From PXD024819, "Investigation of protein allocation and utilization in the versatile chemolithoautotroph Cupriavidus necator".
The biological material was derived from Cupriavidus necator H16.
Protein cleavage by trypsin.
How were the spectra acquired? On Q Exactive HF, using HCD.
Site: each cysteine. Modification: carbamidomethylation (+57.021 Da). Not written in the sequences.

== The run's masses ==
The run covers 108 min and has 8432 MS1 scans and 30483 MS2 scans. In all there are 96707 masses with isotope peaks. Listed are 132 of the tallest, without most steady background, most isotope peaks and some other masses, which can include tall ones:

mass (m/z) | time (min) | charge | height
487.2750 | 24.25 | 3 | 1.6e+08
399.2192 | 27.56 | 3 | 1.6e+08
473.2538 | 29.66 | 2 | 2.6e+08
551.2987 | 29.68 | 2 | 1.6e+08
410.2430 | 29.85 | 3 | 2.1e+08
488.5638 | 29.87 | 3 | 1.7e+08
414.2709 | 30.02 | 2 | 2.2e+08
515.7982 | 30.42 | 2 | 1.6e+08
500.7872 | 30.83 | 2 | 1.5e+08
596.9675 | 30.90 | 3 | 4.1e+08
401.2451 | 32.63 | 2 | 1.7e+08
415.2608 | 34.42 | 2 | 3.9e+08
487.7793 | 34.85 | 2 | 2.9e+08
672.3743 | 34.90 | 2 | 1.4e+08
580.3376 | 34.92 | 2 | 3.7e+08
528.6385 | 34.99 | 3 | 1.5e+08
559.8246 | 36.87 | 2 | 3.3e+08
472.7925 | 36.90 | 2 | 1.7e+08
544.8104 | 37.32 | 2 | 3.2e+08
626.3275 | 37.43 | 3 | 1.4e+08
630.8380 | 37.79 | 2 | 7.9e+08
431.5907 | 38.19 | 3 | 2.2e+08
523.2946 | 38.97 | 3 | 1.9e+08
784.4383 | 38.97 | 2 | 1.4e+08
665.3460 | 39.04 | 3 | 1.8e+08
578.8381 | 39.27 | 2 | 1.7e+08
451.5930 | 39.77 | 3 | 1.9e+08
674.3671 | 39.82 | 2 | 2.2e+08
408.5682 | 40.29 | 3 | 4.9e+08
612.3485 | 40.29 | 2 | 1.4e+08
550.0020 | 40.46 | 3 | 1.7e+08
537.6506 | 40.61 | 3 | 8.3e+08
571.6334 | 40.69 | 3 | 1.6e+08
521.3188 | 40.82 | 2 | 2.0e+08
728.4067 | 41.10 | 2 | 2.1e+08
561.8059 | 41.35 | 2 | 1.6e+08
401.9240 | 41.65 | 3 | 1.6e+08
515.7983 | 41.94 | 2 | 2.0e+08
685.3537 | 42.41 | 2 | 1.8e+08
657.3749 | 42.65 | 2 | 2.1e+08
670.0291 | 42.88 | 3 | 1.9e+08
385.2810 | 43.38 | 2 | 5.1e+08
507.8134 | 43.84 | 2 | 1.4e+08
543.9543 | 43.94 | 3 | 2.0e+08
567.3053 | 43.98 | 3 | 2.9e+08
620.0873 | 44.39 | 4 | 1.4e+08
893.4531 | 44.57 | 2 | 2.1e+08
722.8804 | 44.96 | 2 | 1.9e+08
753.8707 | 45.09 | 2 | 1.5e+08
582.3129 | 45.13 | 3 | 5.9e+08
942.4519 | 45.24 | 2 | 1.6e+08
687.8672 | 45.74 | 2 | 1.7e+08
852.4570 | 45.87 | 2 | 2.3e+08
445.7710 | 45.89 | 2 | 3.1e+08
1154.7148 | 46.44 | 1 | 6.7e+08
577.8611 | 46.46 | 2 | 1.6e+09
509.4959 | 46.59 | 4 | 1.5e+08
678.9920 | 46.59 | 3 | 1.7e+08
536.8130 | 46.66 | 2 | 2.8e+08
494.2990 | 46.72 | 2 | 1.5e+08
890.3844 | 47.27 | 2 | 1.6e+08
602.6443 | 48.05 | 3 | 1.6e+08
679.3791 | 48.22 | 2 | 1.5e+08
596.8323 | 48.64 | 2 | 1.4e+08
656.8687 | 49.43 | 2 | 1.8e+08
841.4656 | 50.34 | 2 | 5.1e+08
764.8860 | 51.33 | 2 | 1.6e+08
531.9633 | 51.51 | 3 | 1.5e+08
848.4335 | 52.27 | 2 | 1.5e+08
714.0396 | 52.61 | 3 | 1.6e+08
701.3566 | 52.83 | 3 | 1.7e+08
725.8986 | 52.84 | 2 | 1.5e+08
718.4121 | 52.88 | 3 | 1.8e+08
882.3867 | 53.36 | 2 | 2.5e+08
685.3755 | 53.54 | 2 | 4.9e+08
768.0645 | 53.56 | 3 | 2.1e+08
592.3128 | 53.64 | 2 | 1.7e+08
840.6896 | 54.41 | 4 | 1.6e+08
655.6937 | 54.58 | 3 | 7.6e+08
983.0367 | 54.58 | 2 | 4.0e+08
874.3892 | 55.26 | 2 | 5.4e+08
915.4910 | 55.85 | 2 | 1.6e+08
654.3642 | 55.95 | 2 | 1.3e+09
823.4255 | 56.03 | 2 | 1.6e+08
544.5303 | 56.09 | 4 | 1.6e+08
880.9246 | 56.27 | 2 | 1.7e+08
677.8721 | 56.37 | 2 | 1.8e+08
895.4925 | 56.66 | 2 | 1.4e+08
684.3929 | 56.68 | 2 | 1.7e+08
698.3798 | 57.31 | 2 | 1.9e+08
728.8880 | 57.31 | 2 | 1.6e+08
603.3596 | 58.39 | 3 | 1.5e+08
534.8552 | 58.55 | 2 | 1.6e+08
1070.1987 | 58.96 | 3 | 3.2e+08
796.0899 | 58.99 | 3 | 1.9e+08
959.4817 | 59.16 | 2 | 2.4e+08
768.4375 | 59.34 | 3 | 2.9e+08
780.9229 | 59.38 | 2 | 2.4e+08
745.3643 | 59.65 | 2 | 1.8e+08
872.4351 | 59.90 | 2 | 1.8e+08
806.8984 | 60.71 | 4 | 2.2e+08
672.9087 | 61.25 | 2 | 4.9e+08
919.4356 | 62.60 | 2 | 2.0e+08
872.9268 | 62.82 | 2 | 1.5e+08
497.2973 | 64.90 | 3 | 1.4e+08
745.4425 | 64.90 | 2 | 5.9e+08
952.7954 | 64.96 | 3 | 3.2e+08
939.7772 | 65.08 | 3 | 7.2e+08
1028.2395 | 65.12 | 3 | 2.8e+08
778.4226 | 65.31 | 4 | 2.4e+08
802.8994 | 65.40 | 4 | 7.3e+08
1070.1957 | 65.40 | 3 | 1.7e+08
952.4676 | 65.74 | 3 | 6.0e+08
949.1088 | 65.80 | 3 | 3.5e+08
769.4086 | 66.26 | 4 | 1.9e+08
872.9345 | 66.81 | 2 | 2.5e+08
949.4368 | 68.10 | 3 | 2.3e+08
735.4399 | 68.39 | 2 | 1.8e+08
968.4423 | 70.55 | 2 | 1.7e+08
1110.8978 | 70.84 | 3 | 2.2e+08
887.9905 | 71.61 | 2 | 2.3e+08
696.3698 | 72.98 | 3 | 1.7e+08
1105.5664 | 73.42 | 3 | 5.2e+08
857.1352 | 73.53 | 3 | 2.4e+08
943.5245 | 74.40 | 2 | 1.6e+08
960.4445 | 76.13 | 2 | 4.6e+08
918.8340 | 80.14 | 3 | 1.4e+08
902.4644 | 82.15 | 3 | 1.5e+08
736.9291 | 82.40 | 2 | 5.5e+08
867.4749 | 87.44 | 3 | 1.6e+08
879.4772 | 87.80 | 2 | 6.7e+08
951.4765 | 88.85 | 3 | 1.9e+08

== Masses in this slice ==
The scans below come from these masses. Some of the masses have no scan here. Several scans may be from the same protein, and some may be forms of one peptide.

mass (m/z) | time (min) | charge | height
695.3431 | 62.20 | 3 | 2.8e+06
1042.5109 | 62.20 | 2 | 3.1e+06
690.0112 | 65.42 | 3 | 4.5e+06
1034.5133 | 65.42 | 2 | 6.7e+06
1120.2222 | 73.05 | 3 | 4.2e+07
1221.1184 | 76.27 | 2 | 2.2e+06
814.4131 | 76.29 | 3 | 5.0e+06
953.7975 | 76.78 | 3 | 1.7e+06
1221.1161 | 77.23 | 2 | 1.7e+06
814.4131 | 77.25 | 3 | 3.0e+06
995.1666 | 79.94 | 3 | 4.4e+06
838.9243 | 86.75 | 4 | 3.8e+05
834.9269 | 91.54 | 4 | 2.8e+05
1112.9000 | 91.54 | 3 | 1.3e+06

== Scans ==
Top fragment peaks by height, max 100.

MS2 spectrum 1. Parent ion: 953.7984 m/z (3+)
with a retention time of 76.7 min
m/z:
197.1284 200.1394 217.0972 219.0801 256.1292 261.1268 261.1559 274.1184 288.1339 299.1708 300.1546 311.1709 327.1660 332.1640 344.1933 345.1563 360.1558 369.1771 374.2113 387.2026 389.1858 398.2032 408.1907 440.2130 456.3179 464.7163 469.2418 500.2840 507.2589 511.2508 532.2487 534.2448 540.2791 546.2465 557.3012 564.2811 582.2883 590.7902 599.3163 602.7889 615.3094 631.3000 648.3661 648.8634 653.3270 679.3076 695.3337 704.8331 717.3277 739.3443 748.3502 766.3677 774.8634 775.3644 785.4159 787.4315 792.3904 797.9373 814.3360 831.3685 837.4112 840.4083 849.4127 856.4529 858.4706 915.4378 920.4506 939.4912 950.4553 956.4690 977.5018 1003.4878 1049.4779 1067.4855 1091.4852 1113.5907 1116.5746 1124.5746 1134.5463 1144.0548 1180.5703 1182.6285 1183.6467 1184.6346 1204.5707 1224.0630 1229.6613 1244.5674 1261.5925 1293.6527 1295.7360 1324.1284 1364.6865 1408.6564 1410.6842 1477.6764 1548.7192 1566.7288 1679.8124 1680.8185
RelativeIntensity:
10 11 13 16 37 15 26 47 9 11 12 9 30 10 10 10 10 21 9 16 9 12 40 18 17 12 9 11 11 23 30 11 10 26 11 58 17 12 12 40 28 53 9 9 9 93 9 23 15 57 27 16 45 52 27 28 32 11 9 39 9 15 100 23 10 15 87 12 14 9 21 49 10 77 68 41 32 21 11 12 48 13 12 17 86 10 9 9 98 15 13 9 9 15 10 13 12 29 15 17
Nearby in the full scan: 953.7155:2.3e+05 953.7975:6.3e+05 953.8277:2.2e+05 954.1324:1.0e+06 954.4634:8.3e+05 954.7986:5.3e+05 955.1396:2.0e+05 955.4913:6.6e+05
Matched peaks:
- 261.1559: y2 +NK
- 332.1640: y6^2+
- 1067.4855: y10
- 534.2448: y10^2+
- 1180.5703: y11 +L
- 590.7902: y11^2+
- 1293.6527: y12 +L
- 1364.6865: y13 +A
- 360.1558: b3 +PFD
- 717.3277: b6 +PLM(+15.99)
- 831.3685: b7 +N
- 1091.4852: b9 +PY
- 1204.5707: b10 +L
- 1261.5925: b11 +G
- 1408.6564: b12 +F
- 1566.7288: b14 +SA
- 1679.8124: b15 +L
- 1049.4779: y10-H2O
- 653.3270: b6-CH4SO
- 814.3360: b7-NH3
- 1244.5674: b11-NH3
- 1477.6764: b13-H2O
- 1548.7192: b14-H2O
- 345.1563: internal VMN
- 1680.8185: b15 isotope
Possible sequences:
* PFDPLM(+15.99)NPYLGFSALLM(+31.99)AGLDGVMNK: 65%
* FPDPLM(+15.99)NPYLGFSALLM(+31.99)AGLDGVMNK: 5%
The peaks leave doubt about the order of one residue pair.

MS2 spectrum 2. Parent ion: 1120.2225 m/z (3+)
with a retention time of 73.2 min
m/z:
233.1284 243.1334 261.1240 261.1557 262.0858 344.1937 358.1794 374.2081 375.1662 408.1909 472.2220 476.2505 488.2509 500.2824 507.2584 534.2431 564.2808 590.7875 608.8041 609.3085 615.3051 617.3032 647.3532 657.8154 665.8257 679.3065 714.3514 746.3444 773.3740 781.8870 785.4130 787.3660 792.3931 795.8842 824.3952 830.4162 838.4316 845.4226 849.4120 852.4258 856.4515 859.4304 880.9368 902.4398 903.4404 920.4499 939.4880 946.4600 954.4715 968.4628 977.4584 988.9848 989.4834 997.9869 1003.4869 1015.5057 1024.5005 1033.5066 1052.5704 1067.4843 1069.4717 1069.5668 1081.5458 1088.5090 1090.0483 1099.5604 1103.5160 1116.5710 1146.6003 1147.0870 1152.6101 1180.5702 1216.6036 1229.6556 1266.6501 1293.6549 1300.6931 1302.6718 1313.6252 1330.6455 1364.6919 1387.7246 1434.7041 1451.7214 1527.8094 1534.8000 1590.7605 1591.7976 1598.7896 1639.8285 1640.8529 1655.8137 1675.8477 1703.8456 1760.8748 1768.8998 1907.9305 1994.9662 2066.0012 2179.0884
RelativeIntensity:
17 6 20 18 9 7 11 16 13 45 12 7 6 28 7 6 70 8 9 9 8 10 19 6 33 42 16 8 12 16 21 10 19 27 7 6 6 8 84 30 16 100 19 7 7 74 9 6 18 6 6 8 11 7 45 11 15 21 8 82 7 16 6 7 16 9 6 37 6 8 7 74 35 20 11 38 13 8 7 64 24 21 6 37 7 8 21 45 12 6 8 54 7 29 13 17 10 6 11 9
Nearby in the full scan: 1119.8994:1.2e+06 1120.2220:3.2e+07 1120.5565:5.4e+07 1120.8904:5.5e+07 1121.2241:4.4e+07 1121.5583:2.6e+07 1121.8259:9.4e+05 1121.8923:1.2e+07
Matched peaks:
- 261.1557: y2 +NK
- 1067.4843: y10
- 534.2431: y10^2+
- 1180.5702: y11 +L
- 590.7875: y11^2+
- 1293.6549: y12 +L
- 1364.6919: y13 +A
- 1451.7214: y14 +S
- 1598.7896: y15 +F
- 1655.8137: y16 +G
- 1768.8998: y17 +L
- 243.1334: b2 +IE
- 500.2824: b4 +TR
- 647.3532: b5 +F
- 859.4304: b7 +PD
- 1069.5668: b9 +PL
- 1216.6036: b10 +M(+15.99)
- 608.8041: b10^2+
- 1330.6455: b11 +N
- 665.8257: b11^2+
- 714.3514: b12^2+ +P
- 1590.7605: b13 +Y
- 795.8842: b13^2+
- 1703.8456: b14 +L
- 852.4258: b14^2+
- 1760.8748: b15 +G
- 880.9368: b15^2+
- 1907.9305: b16 +F
- 954.4715: b16^2+
- 1994.9662: b17 +S
- 997.9869: b17^2+
- 2066.0012: b18 +A
- 1033.5066: b18^2+
- 2179.0884: b19 +L
- 1090.0483: b19^2+
- 1434.7041: b26^2+
- 375.1662: y3-NH3
- 1152.6101: b10-CH4SO
- 1266.6501: b11-CH4SO
- 1313.6252: b11-NH3
- 787.3660: b13-NH3^2+
- 988.9848: b17-H2O^2+
- 1024.5005: b18-H2O^2+
- 1675.8477: a14
- 233.1284: internal PY-CO
- 261.1240: internal PY
- 262.0858: internal M(+15.99)N
- 358.1794: internal PLM(+15.99)
- 374.2081: internal PYL
- 472.2220: internal PLM(+15.99)N
- 488.2509: internal NPYL
- 609.3085: b10^2+ isotope
- 989.4834: b17-H2O^2+ isotope
Possible sequences:
* IETRFPDPLM(+15.99)NPYLGFSALLM(+31.99)AGLDGVMNK: 55%
* IETRFPDPLM(+15.99)NPYLGFSALLMAGLDGVM(+31.99)NK: 30%
These differ only in where the modification sits.

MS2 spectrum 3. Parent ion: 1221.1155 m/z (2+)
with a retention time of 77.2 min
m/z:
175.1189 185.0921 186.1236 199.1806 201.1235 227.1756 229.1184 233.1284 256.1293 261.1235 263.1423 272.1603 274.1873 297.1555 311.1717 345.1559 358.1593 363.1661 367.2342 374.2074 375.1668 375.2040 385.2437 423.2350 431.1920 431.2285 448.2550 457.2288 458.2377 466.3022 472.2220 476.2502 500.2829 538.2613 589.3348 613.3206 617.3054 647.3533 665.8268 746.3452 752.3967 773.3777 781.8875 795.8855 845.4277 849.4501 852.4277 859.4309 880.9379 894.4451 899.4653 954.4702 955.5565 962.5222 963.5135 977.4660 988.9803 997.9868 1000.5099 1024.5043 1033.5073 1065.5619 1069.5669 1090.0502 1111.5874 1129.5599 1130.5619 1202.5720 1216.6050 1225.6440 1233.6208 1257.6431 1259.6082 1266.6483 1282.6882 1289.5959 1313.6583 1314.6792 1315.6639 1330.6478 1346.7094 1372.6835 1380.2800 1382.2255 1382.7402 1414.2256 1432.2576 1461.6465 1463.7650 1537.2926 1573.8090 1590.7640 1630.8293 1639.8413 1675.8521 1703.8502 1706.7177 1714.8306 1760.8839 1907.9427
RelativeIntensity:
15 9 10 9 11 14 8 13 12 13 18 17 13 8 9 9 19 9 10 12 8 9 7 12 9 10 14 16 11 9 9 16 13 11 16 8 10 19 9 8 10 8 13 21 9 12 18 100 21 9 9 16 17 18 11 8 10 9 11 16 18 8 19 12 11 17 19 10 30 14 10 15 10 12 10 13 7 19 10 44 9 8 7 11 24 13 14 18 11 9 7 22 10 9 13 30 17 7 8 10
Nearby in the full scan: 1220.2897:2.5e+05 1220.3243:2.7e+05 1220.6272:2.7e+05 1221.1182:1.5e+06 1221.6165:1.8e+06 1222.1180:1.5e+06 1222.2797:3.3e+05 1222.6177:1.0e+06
Matched peaks:
- 263.1423: y2 +LM
- 1111.5874: y10
- 500.2829: b4
- 647.3533: b5 +F
- 859.4309: b7 +PD
- 1069.5669: b9 +PL
- 1216.6050: b10 +M(+15.99)
- 1330.6478: b11 +N
- 665.8268: b11^2+
- 1590.7640: b13 +PY
- 795.8855: b13^2+
- 1703.8502: b14 +L
- 852.4277: b14^2+
- 1760.8839: b15 +G
- 880.9379: b15^2+
- 1907.9427: b16 +F
- 954.4702: b16^2+
- 997.9868: b17^2+ +S
- 1033.5073: b18^2+ +A
- 1090.0502: b19^2+ +L
- 1266.6483: b11-CH4SO
- 1639.8413: b14-CH4SO
- 988.9803: b17-H2O^2+
- 1024.5043: b18-H2O^2+
- 1675.8521: a14
- 272.1603: internal SAL
- 363.1661: internal GFSA
- 374.2074: internal PYL
- 375.1668: internal NPY
- 385.2437: internal SALL
- 431.2285: internal PYLG
- 472.2220: internal PLM(+15.99)N
Possible sequences:
* IETRFPDPLM(+15.99)NPYLGFSALLM: 99%

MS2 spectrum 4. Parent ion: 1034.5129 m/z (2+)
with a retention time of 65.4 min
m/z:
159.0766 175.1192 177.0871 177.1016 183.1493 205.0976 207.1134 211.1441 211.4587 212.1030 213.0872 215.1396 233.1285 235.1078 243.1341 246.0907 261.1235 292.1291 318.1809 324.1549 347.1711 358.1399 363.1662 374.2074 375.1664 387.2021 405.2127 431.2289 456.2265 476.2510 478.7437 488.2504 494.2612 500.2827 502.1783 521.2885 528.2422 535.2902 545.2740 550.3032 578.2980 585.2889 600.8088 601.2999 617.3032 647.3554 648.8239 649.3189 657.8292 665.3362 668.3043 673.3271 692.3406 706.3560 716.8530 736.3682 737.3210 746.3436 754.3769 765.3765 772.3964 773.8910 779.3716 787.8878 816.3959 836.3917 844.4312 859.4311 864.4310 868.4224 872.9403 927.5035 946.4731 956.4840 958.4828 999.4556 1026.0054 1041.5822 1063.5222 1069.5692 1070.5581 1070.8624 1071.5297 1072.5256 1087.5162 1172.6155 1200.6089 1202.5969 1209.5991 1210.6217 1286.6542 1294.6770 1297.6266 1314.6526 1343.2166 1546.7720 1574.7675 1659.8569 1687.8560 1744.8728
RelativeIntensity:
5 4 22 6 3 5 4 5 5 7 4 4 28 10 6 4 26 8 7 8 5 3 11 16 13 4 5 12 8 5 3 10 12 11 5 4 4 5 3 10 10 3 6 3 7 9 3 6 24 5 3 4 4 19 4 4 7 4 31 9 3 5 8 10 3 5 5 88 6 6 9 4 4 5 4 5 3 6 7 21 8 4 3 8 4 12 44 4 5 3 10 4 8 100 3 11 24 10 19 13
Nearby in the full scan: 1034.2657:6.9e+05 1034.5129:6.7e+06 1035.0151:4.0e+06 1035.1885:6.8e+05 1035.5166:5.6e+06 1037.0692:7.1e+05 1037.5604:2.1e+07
Against scan 3, the neutral mass is about 373.21 Da lighter. The peaks in common include that scan's b4, b5, b7 and b9.
Matched peaks:
- 177.0871: y2 +SA
- 324.1549: y3 +F
- 494.2612: y5 +LG
- 754.3769: y7 +PY
- 868.4224: y8 +N
- 999.4556: y9 +M
- 1209.5991: y11 +PL
- 243.1341: b2 +IE
- 500.2827: b4 +TR
- 647.3554: b5 +F
- 859.4311: b7 +PD
- 956.4840: b8 +P
- 1069.5692: b9 +L
- 535.2902: b9^2+
- 1200.6089: b10 +M
- 600.8088: b10^2+
- 1314.6526: b11 +N
- 657.8292: b11^2+
- 706.3560: b12^2+ +P
- 1574.7675: b13 +Y
- 787.8878: b13^2+
- 1687.8560: b14 +L
- 844.4312: b14^2+
- 1744.8728: b15 +G
- 872.9403: b15^2+
- 946.4731: b16^2+ +F
- 159.0766: y2-H2O
- 363.1662: y4-H2O
- 476.2510: y5-H2O
- 736.3682: y7-H2O
- 1297.6266: b11-NH3
- 648.8239: b11-H2O^2+
- 649.3189: b11-NH3^2+
- 779.3716: b13-NH3^2+
- 864.4310: b15-NH3^2+
- 215.1396: a2
- 1172.6155: a10
- 1286.6542: a11
- 1546.7720: a13
- 1659.8569: a14
- 1026.0054: parent-NH3^2+
- 177.1016: internal GF-CO
- 183.1493: internal PL-CO
- 205.0976: internal GF
- 207.1134: internal FS-CO
- 211.1441: internal PL
- 212.1030: internal NP
- 213.0872: internal PD
- 233.1285: internal PY-CO
- 235.1078: internal FS
- 246.0907: internal MN
- 261.1235: internal PY
- 292.1291: internal GFS
- 318.1809: internal LGF
- 374.2074: internal PYL
- 375.1664: internal NPY
- 387.2021: internal ETR
- 405.2127: internal LGFS
- 431.2289: internal PYLG
- 456.2265: internal PLMN
- 488.2504: internal NPYL
- 578.2980: internal PYLGF
- 668.3043: internal PDPLMN
Possible sequences:
* IETRFPDPLMNPYLGFSA: 99%

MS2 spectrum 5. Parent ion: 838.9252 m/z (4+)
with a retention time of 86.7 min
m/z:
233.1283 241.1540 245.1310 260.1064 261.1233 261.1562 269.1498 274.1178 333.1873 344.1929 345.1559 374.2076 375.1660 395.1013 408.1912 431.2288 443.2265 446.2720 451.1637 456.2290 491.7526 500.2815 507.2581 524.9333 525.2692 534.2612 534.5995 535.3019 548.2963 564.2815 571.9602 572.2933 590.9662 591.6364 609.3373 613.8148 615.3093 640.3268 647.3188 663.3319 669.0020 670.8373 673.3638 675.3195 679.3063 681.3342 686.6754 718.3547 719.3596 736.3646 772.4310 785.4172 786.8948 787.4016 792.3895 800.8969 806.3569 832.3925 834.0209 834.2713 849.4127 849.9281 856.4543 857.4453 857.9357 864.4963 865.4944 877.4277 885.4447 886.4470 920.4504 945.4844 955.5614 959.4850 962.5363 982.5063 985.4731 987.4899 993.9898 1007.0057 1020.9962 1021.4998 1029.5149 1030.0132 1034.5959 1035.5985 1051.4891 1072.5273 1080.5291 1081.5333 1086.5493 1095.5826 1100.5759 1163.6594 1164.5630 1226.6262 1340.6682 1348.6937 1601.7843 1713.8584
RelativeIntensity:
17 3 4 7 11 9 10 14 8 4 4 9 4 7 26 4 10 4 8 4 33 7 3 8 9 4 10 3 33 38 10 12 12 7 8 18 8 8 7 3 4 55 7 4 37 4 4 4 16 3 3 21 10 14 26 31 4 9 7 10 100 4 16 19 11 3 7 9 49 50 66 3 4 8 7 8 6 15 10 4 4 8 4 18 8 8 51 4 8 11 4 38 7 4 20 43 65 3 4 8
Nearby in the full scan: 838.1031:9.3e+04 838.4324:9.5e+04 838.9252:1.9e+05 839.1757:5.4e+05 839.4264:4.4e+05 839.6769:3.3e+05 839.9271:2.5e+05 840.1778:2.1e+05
Matched peaks:
- 261.1562: y2 +NK
- 408.1912: y3 +M(+15.99)
- 507.2581: y4 +V
- 564.2815: y5 +G
- 679.3063: y6 +D
- 792.3895: y7 +L
- 849.4127: y8 +G
- 920.4504: y9 +A
- 1051.4891: y10 +M
- 1164.5630: y11 +L
- 1348.6937: y13 +AL
- 1007.0057: y19^2+
- 269.1498: b2 +(+26.02)-IE
- 673.3638: b5 +TRF
- 885.4447: b7 +PD
- 443.2265: b7^2+
- 982.5063: b8 +P
- 491.7526: b8^2+
- 1095.5826: b9 +L
- 548.2963: b9^2+
- 1226.6262: b10 +M
- 613.8148: b10^2+
- 1340.6682: b11 +N
- 670.8373: b11^2+
- 719.3596: b12^2+ +P
- 800.8969: b13^2+ +Y
- 1713.8584: b14 +L
- 857.4453: b14^2+
- 959.4850: b16^2+ +GF
- 344.1929: y3-CH4SO
- 500.2815: y5-CH4SO
- 615.3093: y6-CH4SO
- 785.4172: y8-CH4SO
- 832.3925: y8-NH3
- 856.4543: y9-CH4SO
- 987.4899: y10-CH4SO
- 1100.5759: y11-CH4SO
- 877.4277: b15-NH3^2+
- 993.9898: b17-H2O^2+
- 1029.5149: b18-H2O^2+
- 1030.0132: b18-NH3^2+
- 1086.5493: b19-NH3^2+
- 241.1540: a2
- 233.1283: internal PY-CO
- 245.1310: internal LM
- 260.1064: internal MAG
- 261.1233: internal PY
- 374.2076: internal PYL
- 375.1660: internal NPY
- 431.2288: internal PYLG
- 456.2290: internal PLMN
- 886.4470: b7 isotope
Possible sequences:
* (+26.02)-IETRFPDPLMNPYLGFSALLMAGLDGVM(+15.99)NK: 70%

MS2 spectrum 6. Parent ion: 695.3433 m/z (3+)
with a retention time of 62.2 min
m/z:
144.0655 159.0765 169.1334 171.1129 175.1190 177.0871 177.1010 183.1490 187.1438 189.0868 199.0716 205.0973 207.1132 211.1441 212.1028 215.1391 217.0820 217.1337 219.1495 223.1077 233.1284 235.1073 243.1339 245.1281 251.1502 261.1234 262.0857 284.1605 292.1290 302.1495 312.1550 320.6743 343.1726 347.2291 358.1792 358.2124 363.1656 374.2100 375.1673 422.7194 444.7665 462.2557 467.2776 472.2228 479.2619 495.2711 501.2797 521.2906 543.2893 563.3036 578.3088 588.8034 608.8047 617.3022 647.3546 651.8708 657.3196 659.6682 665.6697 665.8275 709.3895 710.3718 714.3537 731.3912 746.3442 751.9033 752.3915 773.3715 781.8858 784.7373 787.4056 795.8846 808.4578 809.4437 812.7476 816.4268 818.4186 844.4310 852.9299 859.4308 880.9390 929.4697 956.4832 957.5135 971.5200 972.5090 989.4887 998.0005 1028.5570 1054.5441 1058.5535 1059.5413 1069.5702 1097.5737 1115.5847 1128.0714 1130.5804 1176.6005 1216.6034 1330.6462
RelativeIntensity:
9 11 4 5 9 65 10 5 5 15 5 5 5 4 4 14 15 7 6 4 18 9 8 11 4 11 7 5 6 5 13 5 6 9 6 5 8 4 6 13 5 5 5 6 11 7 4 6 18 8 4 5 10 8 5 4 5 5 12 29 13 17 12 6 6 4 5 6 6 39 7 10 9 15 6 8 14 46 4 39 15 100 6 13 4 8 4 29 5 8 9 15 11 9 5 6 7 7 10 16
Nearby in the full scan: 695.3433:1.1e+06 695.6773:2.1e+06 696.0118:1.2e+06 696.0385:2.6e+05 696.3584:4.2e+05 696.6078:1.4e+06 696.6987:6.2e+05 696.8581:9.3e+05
Compared with scan 4, this peptide measures about 16.00 Da heavier. Recurring here: that scan's b2, b5, b7, b8, b9 and y2. Shifted by that mass, divided by the ion's charge: scan 4's b10 to 1216.6034, b10^2+ to 608.8047, b11 to 1330.6462, b11^2+ to 665.8275, b12^2+ to 714.3537.
Matched peaks:
- 177.0871: y2 +SA
- 657.3196: y6
- 243.1339: b2 +IE
- 647.3546: b5 +TRF
- 859.4308: b7 +PD
- 956.4832: b8 +P
- 1069.5702: b9 +L
- 1216.6034: b10 +M(+15.99)
- 608.8047: b10^2+
- 1330.6462: b11 +N
- 665.8275: b11^2+
- 714.3537: b12^2+ +P
- 795.8846: b13^2+ +Y
- 880.9390: b15^2+ +LG
- 159.0765: y2-H2O
- 363.1656: y4-H2O
- 215.1391: a2
- 292.1290: internal GFS
- 358.1792: internal PLM(+15.99)
- 374.2100: internal PYL
- 375.1673: internal LM(+15.99)N
- 472.2228: internal PLM(+15.99)N
Possible sequences:
* IETRFPDPLM(+15.99)NPYLGFSA: 99%

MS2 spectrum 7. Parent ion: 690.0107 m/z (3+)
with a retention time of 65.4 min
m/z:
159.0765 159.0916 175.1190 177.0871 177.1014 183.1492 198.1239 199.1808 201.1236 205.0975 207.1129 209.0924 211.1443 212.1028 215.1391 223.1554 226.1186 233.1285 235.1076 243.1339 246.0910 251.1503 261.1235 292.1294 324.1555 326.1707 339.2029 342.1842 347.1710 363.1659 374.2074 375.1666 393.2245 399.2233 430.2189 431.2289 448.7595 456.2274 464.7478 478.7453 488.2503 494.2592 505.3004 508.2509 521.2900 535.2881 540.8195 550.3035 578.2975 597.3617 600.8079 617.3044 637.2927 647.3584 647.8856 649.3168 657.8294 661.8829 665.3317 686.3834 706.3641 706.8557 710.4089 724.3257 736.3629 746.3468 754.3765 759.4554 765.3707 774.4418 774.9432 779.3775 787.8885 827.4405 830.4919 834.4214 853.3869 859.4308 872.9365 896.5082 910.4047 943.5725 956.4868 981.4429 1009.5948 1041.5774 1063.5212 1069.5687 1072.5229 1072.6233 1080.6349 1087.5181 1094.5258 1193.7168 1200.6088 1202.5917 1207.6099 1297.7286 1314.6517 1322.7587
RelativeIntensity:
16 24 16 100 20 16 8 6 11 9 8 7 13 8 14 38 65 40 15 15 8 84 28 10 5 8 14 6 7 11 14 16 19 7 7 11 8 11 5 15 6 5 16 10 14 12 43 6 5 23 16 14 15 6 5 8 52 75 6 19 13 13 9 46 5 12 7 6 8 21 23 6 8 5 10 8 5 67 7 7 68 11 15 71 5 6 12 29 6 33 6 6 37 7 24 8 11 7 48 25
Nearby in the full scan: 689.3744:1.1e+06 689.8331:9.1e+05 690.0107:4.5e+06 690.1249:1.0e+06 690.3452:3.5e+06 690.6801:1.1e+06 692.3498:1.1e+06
Same neutral mass as scan 4, at another charge and at about the same time. The peaks in common include that scan's b11, b11^2+, b13^2+, b15^2+, y2, y3, y5 and y7.
Matched peaks:
- 177.0871: y2 +SA
- 324.1555: y3 +F
- 494.2592: y5 +LG
- 754.3765: y7 +PY
- 243.1339: b2 +IE
- 859.4308: b7
- 430.2189: b7^2+
- 956.4868: b8 +P
- 478.7453: b8^2+
- 1069.5687: b9 +L
- 535.2881: b9^2+
- 1200.6088: b10 +M
- 600.8079: b10^2+
- 1314.6517: b11 +N
- 657.8294: b11^2+
- 787.8885: b13^2+ +PY
- 872.9365: b15^2+ +LG
- 159.0765: y2-H2O
- 363.1659: y4-H2O
- 736.3629: y7-H2O
- 981.4429: y9-H2O
- 1094.5258: y10-H2O
- 326.1707: b3-H2O
- 649.3168: b11-NH3^2+
- 779.3775: b13-NH3^2+
- 215.1391: a2
- 1041.5774: a9
- 292.1294: internal GFS
- 342.1842: internal PLM
- 374.2074: internal PYL
- 375.1666: internal NPY
- 431.2289: internal PYLG
- 456.2274: internal PLMN
- 488.2503: internal NPYL
- 578.2975: internal PYLGF
- 665.3317: internal PYLGFS
Possible sequences:
* IETRFPDPLMNPYLGFSA: 99%

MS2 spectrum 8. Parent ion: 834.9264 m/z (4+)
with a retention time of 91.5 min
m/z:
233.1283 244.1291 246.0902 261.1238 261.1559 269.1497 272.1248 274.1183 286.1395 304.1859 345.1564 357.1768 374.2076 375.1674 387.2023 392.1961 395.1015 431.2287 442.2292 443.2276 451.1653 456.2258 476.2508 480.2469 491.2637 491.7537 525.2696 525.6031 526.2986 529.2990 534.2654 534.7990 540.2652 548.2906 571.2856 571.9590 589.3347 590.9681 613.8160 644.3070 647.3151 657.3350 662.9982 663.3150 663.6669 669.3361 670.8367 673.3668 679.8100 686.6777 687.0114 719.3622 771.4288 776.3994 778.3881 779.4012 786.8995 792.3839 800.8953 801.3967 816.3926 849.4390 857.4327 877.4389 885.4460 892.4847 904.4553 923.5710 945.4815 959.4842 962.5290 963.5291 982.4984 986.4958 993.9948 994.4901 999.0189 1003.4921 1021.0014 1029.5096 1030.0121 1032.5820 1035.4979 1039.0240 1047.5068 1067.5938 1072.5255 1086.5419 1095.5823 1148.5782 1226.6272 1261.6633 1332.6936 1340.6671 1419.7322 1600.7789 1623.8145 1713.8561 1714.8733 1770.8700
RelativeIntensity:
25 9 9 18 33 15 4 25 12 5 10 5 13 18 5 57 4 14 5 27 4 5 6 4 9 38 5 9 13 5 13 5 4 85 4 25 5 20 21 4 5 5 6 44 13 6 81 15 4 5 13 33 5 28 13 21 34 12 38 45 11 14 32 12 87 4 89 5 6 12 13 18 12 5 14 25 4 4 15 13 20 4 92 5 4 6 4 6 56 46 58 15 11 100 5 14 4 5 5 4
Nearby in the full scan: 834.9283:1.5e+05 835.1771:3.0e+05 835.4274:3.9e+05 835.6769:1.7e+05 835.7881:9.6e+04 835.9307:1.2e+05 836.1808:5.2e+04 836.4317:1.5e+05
Matched peaks:
- 261.1559: y2 +NK
- 392.1961: y3 +M
- 491.2637: y4 +V
- 548.2906: y5 +G
- 663.3150: y6 +D
- 776.3994: y7 +L
- 904.4553: y9 +AG
- 1035.4979: y10 +M
- 1148.5782: y11 +L
- 1261.6633: y12 +L
- 1332.6936: y13 +A
- 1419.7322: y14 +S
- 1623.8145: y16 +GF
- 999.0189: y19^2+ +PYL
- 269.1497: b2 +(+26.02)-IE
- 526.2986: b4 +TR
- 673.3668: b5 +F
- 885.4460: b7 +PD
- 443.2276: b7^2+
- 982.4984: b8 +P
- 491.7537: b8^2+
- 1095.5823: b9 +L
- 1226.6272: b10 +M
- 613.8160: b10^2+
- 1340.6671: b11 +N
- 670.8367: b11^2+
- 719.3622: b12^2+ +P
- 1600.7789: b13 +Y
- 800.8953: b13^2+
- 1713.8561: b14 +L
- 857.4327: b14^2+
- 959.4842: b16^2+ +GF
- 244.1291: y2-NH3
- 375.1674: y3-NH3
- 816.3926: y8-NH3
- 792.3839: b13-NH3^2+
- 877.4389: b15-NH3^2+
- 993.9948: b17-H2O^2+
- 994.4901: b17-NH3^2+
- 1029.5096: b18-H2O^2+
- 1030.0121: b18-NH3^2+
- 1086.5419: b19-NH3^2+
- 1067.5938: a9
- 233.1283: internal PY-CO
- 246.0902: internal MN
- 261.1238: internal PY
- 272.1248: internal DGV
- 286.1395: internal GLD
- 345.1564: internal VMN
- 357.1768: internal AGLD
- 374.2076: internal PYL
- 431.2287: internal PYLG
- 456.2258: internal PLMN
- 534.2654: internal ETRF
- 801.3967: b13^2+ isotope
- 1714.8733: b14 isotope
Possible sequences:
* (+26.02)-IETRFPDPLMNPYLGFSALLMAGLDGVMNK: 75%

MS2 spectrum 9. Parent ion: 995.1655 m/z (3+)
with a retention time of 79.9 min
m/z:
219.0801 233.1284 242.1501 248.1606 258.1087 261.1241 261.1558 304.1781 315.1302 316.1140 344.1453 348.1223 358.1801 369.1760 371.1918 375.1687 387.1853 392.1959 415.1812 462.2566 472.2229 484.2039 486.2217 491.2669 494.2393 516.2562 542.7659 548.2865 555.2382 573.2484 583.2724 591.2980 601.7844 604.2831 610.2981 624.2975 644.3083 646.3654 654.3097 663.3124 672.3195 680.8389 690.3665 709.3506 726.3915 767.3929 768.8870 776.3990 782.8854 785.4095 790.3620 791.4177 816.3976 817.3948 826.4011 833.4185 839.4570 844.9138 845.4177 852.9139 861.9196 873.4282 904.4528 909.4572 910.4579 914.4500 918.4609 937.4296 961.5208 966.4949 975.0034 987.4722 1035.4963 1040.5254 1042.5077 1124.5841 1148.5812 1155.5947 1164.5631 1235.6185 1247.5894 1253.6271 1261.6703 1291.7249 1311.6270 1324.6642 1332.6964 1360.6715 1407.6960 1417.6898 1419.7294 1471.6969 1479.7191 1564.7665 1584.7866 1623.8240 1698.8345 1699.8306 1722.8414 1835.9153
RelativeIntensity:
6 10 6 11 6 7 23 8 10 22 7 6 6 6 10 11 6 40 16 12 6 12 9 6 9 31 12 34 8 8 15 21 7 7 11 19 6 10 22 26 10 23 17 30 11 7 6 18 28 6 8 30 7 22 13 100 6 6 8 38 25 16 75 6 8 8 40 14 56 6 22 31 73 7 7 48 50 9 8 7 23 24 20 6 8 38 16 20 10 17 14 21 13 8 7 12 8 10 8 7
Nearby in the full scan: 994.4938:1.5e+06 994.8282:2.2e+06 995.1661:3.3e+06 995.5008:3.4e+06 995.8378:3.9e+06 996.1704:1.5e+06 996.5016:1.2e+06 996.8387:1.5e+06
Matched peaks:
- 261.1558: y2 +NK
- 392.1959: y3 +M
- 491.2669: y4 +V
- 548.2865: y5 +G
- 663.3124: y6 +D
- 776.3990: y7 +L
- 833.4185: y8 +G
- 904.4528: y9 +A
- 1035.4963: y10 +M
- 1148.5812: y11 +L
- 1261.6703: y12 +L
- 1332.6964: y13 +A
- 1419.7294: y14 +S
- 1623.8240: y16 +GF
- 304.1781: b2 +RF
- 516.2562: b4 +PD
- 726.3915: b6 +PL
- 873.4282: b7 +M(+15.99)
- 987.4722: b8 +N
- 494.2393: b8^2+
- 542.7659: b9^2+ +P
- 1247.5894: b10 +Y
- 624.2975: b10^2+
- 1360.6715: b11 +L
- 680.8389: b11^2+
- 1417.6898: b12 +G
- 709.3506: b12^2+
- 1564.7665: b13 +F
- 782.8854: b13^2+
- 826.4011: b14^2+ +S
- 1722.8414: b15 +A
- 861.9196: b15^2+
- 1835.9153: b16 +L
- 918.4609: b16^2+
- 975.0034: b17^2+ +L
- 1040.5254: b18^2+ +M
- 375.1687: y3-NH3
- 816.3976: y8-NH3
- 817.3948: b14-H2O^2+
- 852.9139: b15-H2O^2+
- 909.4572: b16-H2O^2+
- 966.4949: b17-NH3^2+
- 233.1284: internal PY-CO
- 242.1501: internal AGL
- 261.1241: internal PY
- 358.1801: internal PLM(+15.99)
- 472.2229: internal PLM(+15.99)N
Possible sequences:
* RFPDPLM(+15.99)NPYLGFSALLMAGLDGVMNK: 99%

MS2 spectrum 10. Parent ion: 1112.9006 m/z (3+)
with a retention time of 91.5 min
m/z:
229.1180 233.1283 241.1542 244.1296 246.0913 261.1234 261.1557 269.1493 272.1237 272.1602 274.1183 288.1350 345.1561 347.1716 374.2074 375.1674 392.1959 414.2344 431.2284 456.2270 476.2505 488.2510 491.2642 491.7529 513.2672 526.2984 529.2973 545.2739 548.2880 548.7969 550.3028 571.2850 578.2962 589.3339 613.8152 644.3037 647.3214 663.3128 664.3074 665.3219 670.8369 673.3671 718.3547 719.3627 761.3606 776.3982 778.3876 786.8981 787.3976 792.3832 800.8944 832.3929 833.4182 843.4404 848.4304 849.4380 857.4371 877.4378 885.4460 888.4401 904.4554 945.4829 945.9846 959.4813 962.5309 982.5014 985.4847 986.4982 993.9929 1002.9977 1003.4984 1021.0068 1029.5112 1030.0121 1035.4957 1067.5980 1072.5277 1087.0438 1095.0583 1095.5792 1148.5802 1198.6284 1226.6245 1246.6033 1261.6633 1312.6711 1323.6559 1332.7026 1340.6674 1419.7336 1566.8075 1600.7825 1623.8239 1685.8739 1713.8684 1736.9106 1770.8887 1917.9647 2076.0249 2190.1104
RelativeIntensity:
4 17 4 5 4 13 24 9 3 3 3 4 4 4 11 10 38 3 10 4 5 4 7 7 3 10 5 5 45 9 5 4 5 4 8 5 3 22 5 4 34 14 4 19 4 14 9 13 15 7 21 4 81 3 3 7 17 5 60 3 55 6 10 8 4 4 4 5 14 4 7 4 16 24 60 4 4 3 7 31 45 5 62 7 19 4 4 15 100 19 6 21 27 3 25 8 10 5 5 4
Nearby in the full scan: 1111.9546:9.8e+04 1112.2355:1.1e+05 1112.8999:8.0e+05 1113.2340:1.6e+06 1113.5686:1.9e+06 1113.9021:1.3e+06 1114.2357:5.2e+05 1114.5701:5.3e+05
Compared with scan 9, this peptide measures about 353.21 Da heavier. Shared peaks include that scan's y8, y9, y10, y11, y12, y13, y14 and y16. Shifted by that mass, divided by the ion's charge: that scan's b7 to 1226.6245 (b10 here), b8 to 1340.6674 (b11 here), b8^2+ to 670.8369 (b11^2+ here), b9^2+ to 719.3627 (b12^2+ here), b10 to 1600.7825 (b13 here).
Matched peaks:
- 261.1557: y2 +NK
- 392.1959: y3 +M
- 491.2642: y4 +V
- 548.2880: y5 +G
- 663.3128: y6 +D
- 776.3982: y7 +L
- 833.4182: y8 +G
- 904.4554: y9 +A
- 1035.4957: y10 +M
- 1148.5802: y11 +L
- 1261.6633: y12 +L
- 1332.7026: y13 +A
- 1419.7336: y14 +S
- 1566.8075: y15 +F
- 1623.8239: y16 +G
- 1736.9106: y17 +L
- 269.1493: b2 +(+26.02)-IE
- 526.2984: b4 +TR
- 673.3671: b5 +F
- 885.4460: b7 +PD
- 982.5014: b8 +P
- 491.7529: b8^2+
- 1095.5792: b9 +L
- 1226.6245: b10 +M
- 613.8152: b10^2+
- 1340.6674: b11 +N
- 670.8369: b11^2+
- 719.3627: b12^2+ +P
- 1600.7825: b13 +Y
- 800.8944: b13^2+
- 1713.8684: b14 +L
- 857.4371: b14^2+
- 1770.8887: b15 +G
- 1917.9647: b16 +F
- 959.4813: b16^2+
- 1002.9977: b17^2+ +S
- 2076.0249: b18 +A
- 1095.0583: b19^2+ +L
- 244.1296: y2-NH3
- 375.1674: y3-NH3
- 792.3832: b13-NH3^2+
- 848.4304: b14-H2O^2+
- 877.4378: b15-NH3^2+
- 993.9929: b17-H2O^2+
- 1029.5112: b18-H2O^2+
- 1030.0121: b18-NH3^2+
- 241.1542: a2
- 1198.6284: a10
- 1312.6711: a11
- 1685.8739: a14
- 229.1180: internal LD
- 233.1283: internal PY-CO
- 246.0913: internal MN
- 261.1234: internal PY
- 272.1237: internal DGV
- 272.1602: internal SAL
- 288.1350: internal GVM
- 345.1561: internal VMN
- 374.2074: internal PYL
- 431.2284: internal PYLG
- 456.2270: internal PLMN
- 488.2510: internal NPYL
- 578.2962: internal PYLGF
- 1003.4984: b17^2+ isotope
Possible sequences:
* (+26.02)-IETRFPDPLMNPYLGFSALLMAGLDGVMNK: 55%

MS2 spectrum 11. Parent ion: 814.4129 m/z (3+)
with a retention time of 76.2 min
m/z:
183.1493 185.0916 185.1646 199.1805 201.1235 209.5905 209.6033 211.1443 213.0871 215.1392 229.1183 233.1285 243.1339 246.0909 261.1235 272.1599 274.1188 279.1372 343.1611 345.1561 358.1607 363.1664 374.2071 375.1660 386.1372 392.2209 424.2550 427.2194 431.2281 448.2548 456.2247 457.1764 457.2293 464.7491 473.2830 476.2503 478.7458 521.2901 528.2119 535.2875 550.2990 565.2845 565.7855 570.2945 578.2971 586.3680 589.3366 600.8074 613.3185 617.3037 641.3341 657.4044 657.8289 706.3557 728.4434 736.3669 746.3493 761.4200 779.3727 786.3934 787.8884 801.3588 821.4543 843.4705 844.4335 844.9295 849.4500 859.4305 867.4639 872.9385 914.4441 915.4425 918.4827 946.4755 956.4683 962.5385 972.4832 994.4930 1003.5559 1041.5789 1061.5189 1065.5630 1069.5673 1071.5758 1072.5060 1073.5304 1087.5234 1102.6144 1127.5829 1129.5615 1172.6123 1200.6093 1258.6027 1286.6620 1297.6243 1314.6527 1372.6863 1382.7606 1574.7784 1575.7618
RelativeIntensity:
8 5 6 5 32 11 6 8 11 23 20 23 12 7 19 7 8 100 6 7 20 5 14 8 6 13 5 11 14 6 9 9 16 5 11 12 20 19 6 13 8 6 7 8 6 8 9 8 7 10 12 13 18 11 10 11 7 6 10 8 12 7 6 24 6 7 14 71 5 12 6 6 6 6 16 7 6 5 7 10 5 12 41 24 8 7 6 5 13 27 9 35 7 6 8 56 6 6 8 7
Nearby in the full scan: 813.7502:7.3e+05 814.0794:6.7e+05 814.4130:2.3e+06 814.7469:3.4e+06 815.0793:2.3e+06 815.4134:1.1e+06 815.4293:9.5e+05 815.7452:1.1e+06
Against scan 6, this peptide measures about 357.21 Da heavier. Shared peaks include scan 6's b2, b7 and b9. Moved by the same mass, divided by the ion's charge: scan 6's b11^2+ to 844.4335 (b14^2+ here).
Matched peaks:
- 279.1372: y2 +LM(+15.99)
- 392.2209: y3 +L
- 867.4639: y8
- 1127.5829: y10 +PY
- 243.1339: b2 +IE
- 859.4305: b7
- 478.7458: b8^2+ +P
- 1069.5673: b9 +L
- 535.2875: b9^2+
- 1200.6093: b10 +M
- 600.8074: b10^2+
- 1314.6527: b11 +N
- 657.8289: b11^2+
- 706.3557: b12^2+ +P
- 1574.7784: b13 +Y
- 787.8884: b13^2+
- 844.4335: b14^2+ +L
- 872.9385: b15^2+ +G
- 946.4755: b16^2+ +F
- 736.3669: y7-H2O
- 849.4500: y8-H2O
- 1297.6243: b11-NH3
- 779.3727: b13-NH3^2+
- 1073.5304: b19-NH3^2+
- 215.1392: a2
- 1041.5789: a9
- 1172.6123: a10
- 1286.6620: a11
- 183.1493: internal PL-CO
- 185.0916: internal PD-CO
- 211.1443: internal PL
- 213.0871: internal PD
- 233.1285: internal PY-CO
- 246.0909: internal MN
- 261.1235: internal PY
- 272.1599: internal SAL
- 363.1664: internal GFSA
- 374.2071: internal PYL
- 375.1660: internal NPY
- 431.2281: internal PYLG
- 456.2247: internal PLMN
- 578.2971: internal PYLGF
- 844.9295: b14^2+ isotope
Possible sequences:
* IETRFPDPLMNPYLGFSALLM(+15.99): 99%

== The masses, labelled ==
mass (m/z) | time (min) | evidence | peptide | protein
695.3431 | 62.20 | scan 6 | IETRFPDPLM(+15.99)NPYLGFSA | glnA1
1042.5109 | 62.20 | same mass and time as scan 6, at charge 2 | IETRFPDPLM(+15.99)NPYLGFSA | glnA1
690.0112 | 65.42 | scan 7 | IETRFPDPLMNPYLGFSA | glnA1
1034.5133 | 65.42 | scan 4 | IETRFPDPLMNPYLGFSA | glnA1
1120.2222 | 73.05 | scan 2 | IETRFPDPLM(+15.99)NPYLGFSALLM(+31.99)AGLDGVMNK (site uncertain) | glnA1
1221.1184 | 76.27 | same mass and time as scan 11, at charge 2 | IETRFPDPLMNPYLGFSALLM(+15.99) | glnA1
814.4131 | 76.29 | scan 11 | IETRFPDPLMNPYLGFSALLM(+15.99) | glnA1
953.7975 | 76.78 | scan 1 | PFDPLM(+15.99)NPYLGFSALLM(+31.99)AGLDGVMNK (uncertain) | -
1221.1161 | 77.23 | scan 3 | IETRFPDPLM(+15.99)NPYLGFSALLM | glnA1
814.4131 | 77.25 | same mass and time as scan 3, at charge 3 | IETRFPDPLM(+15.99)NPYLGFSALLM | glnA1
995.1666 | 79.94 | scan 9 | RFPDPLM(+15.99)NPYLGFSALLMAGLDGVMNK | glnA1
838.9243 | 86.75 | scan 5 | (+26.02)-IETRFPDPLMNPYLGFSALLMAGLDGVM(+15.99)NK (uncertain) | glnA1, if the peptide is right
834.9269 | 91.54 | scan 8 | (+26.02)-IETRFPDPLMNPYLGFSALLMAGLDGVMNK (uncertain) | glnA1, if the peptide is right
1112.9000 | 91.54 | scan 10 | (+26.02)-IETRFPDPLMNPYLGFSALLMAGLDGVMNK (uncertain) | glnA1, if the peptide is right

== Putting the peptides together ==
- Scans 2, 3, 4, 6, 7, 9 and 11: 4 peptides of Glutamine synthetase (glnA1, Q0K990). These scans cover residues 359-388 of its 471 residues. Scans 5, 8 and 10 may belong here too.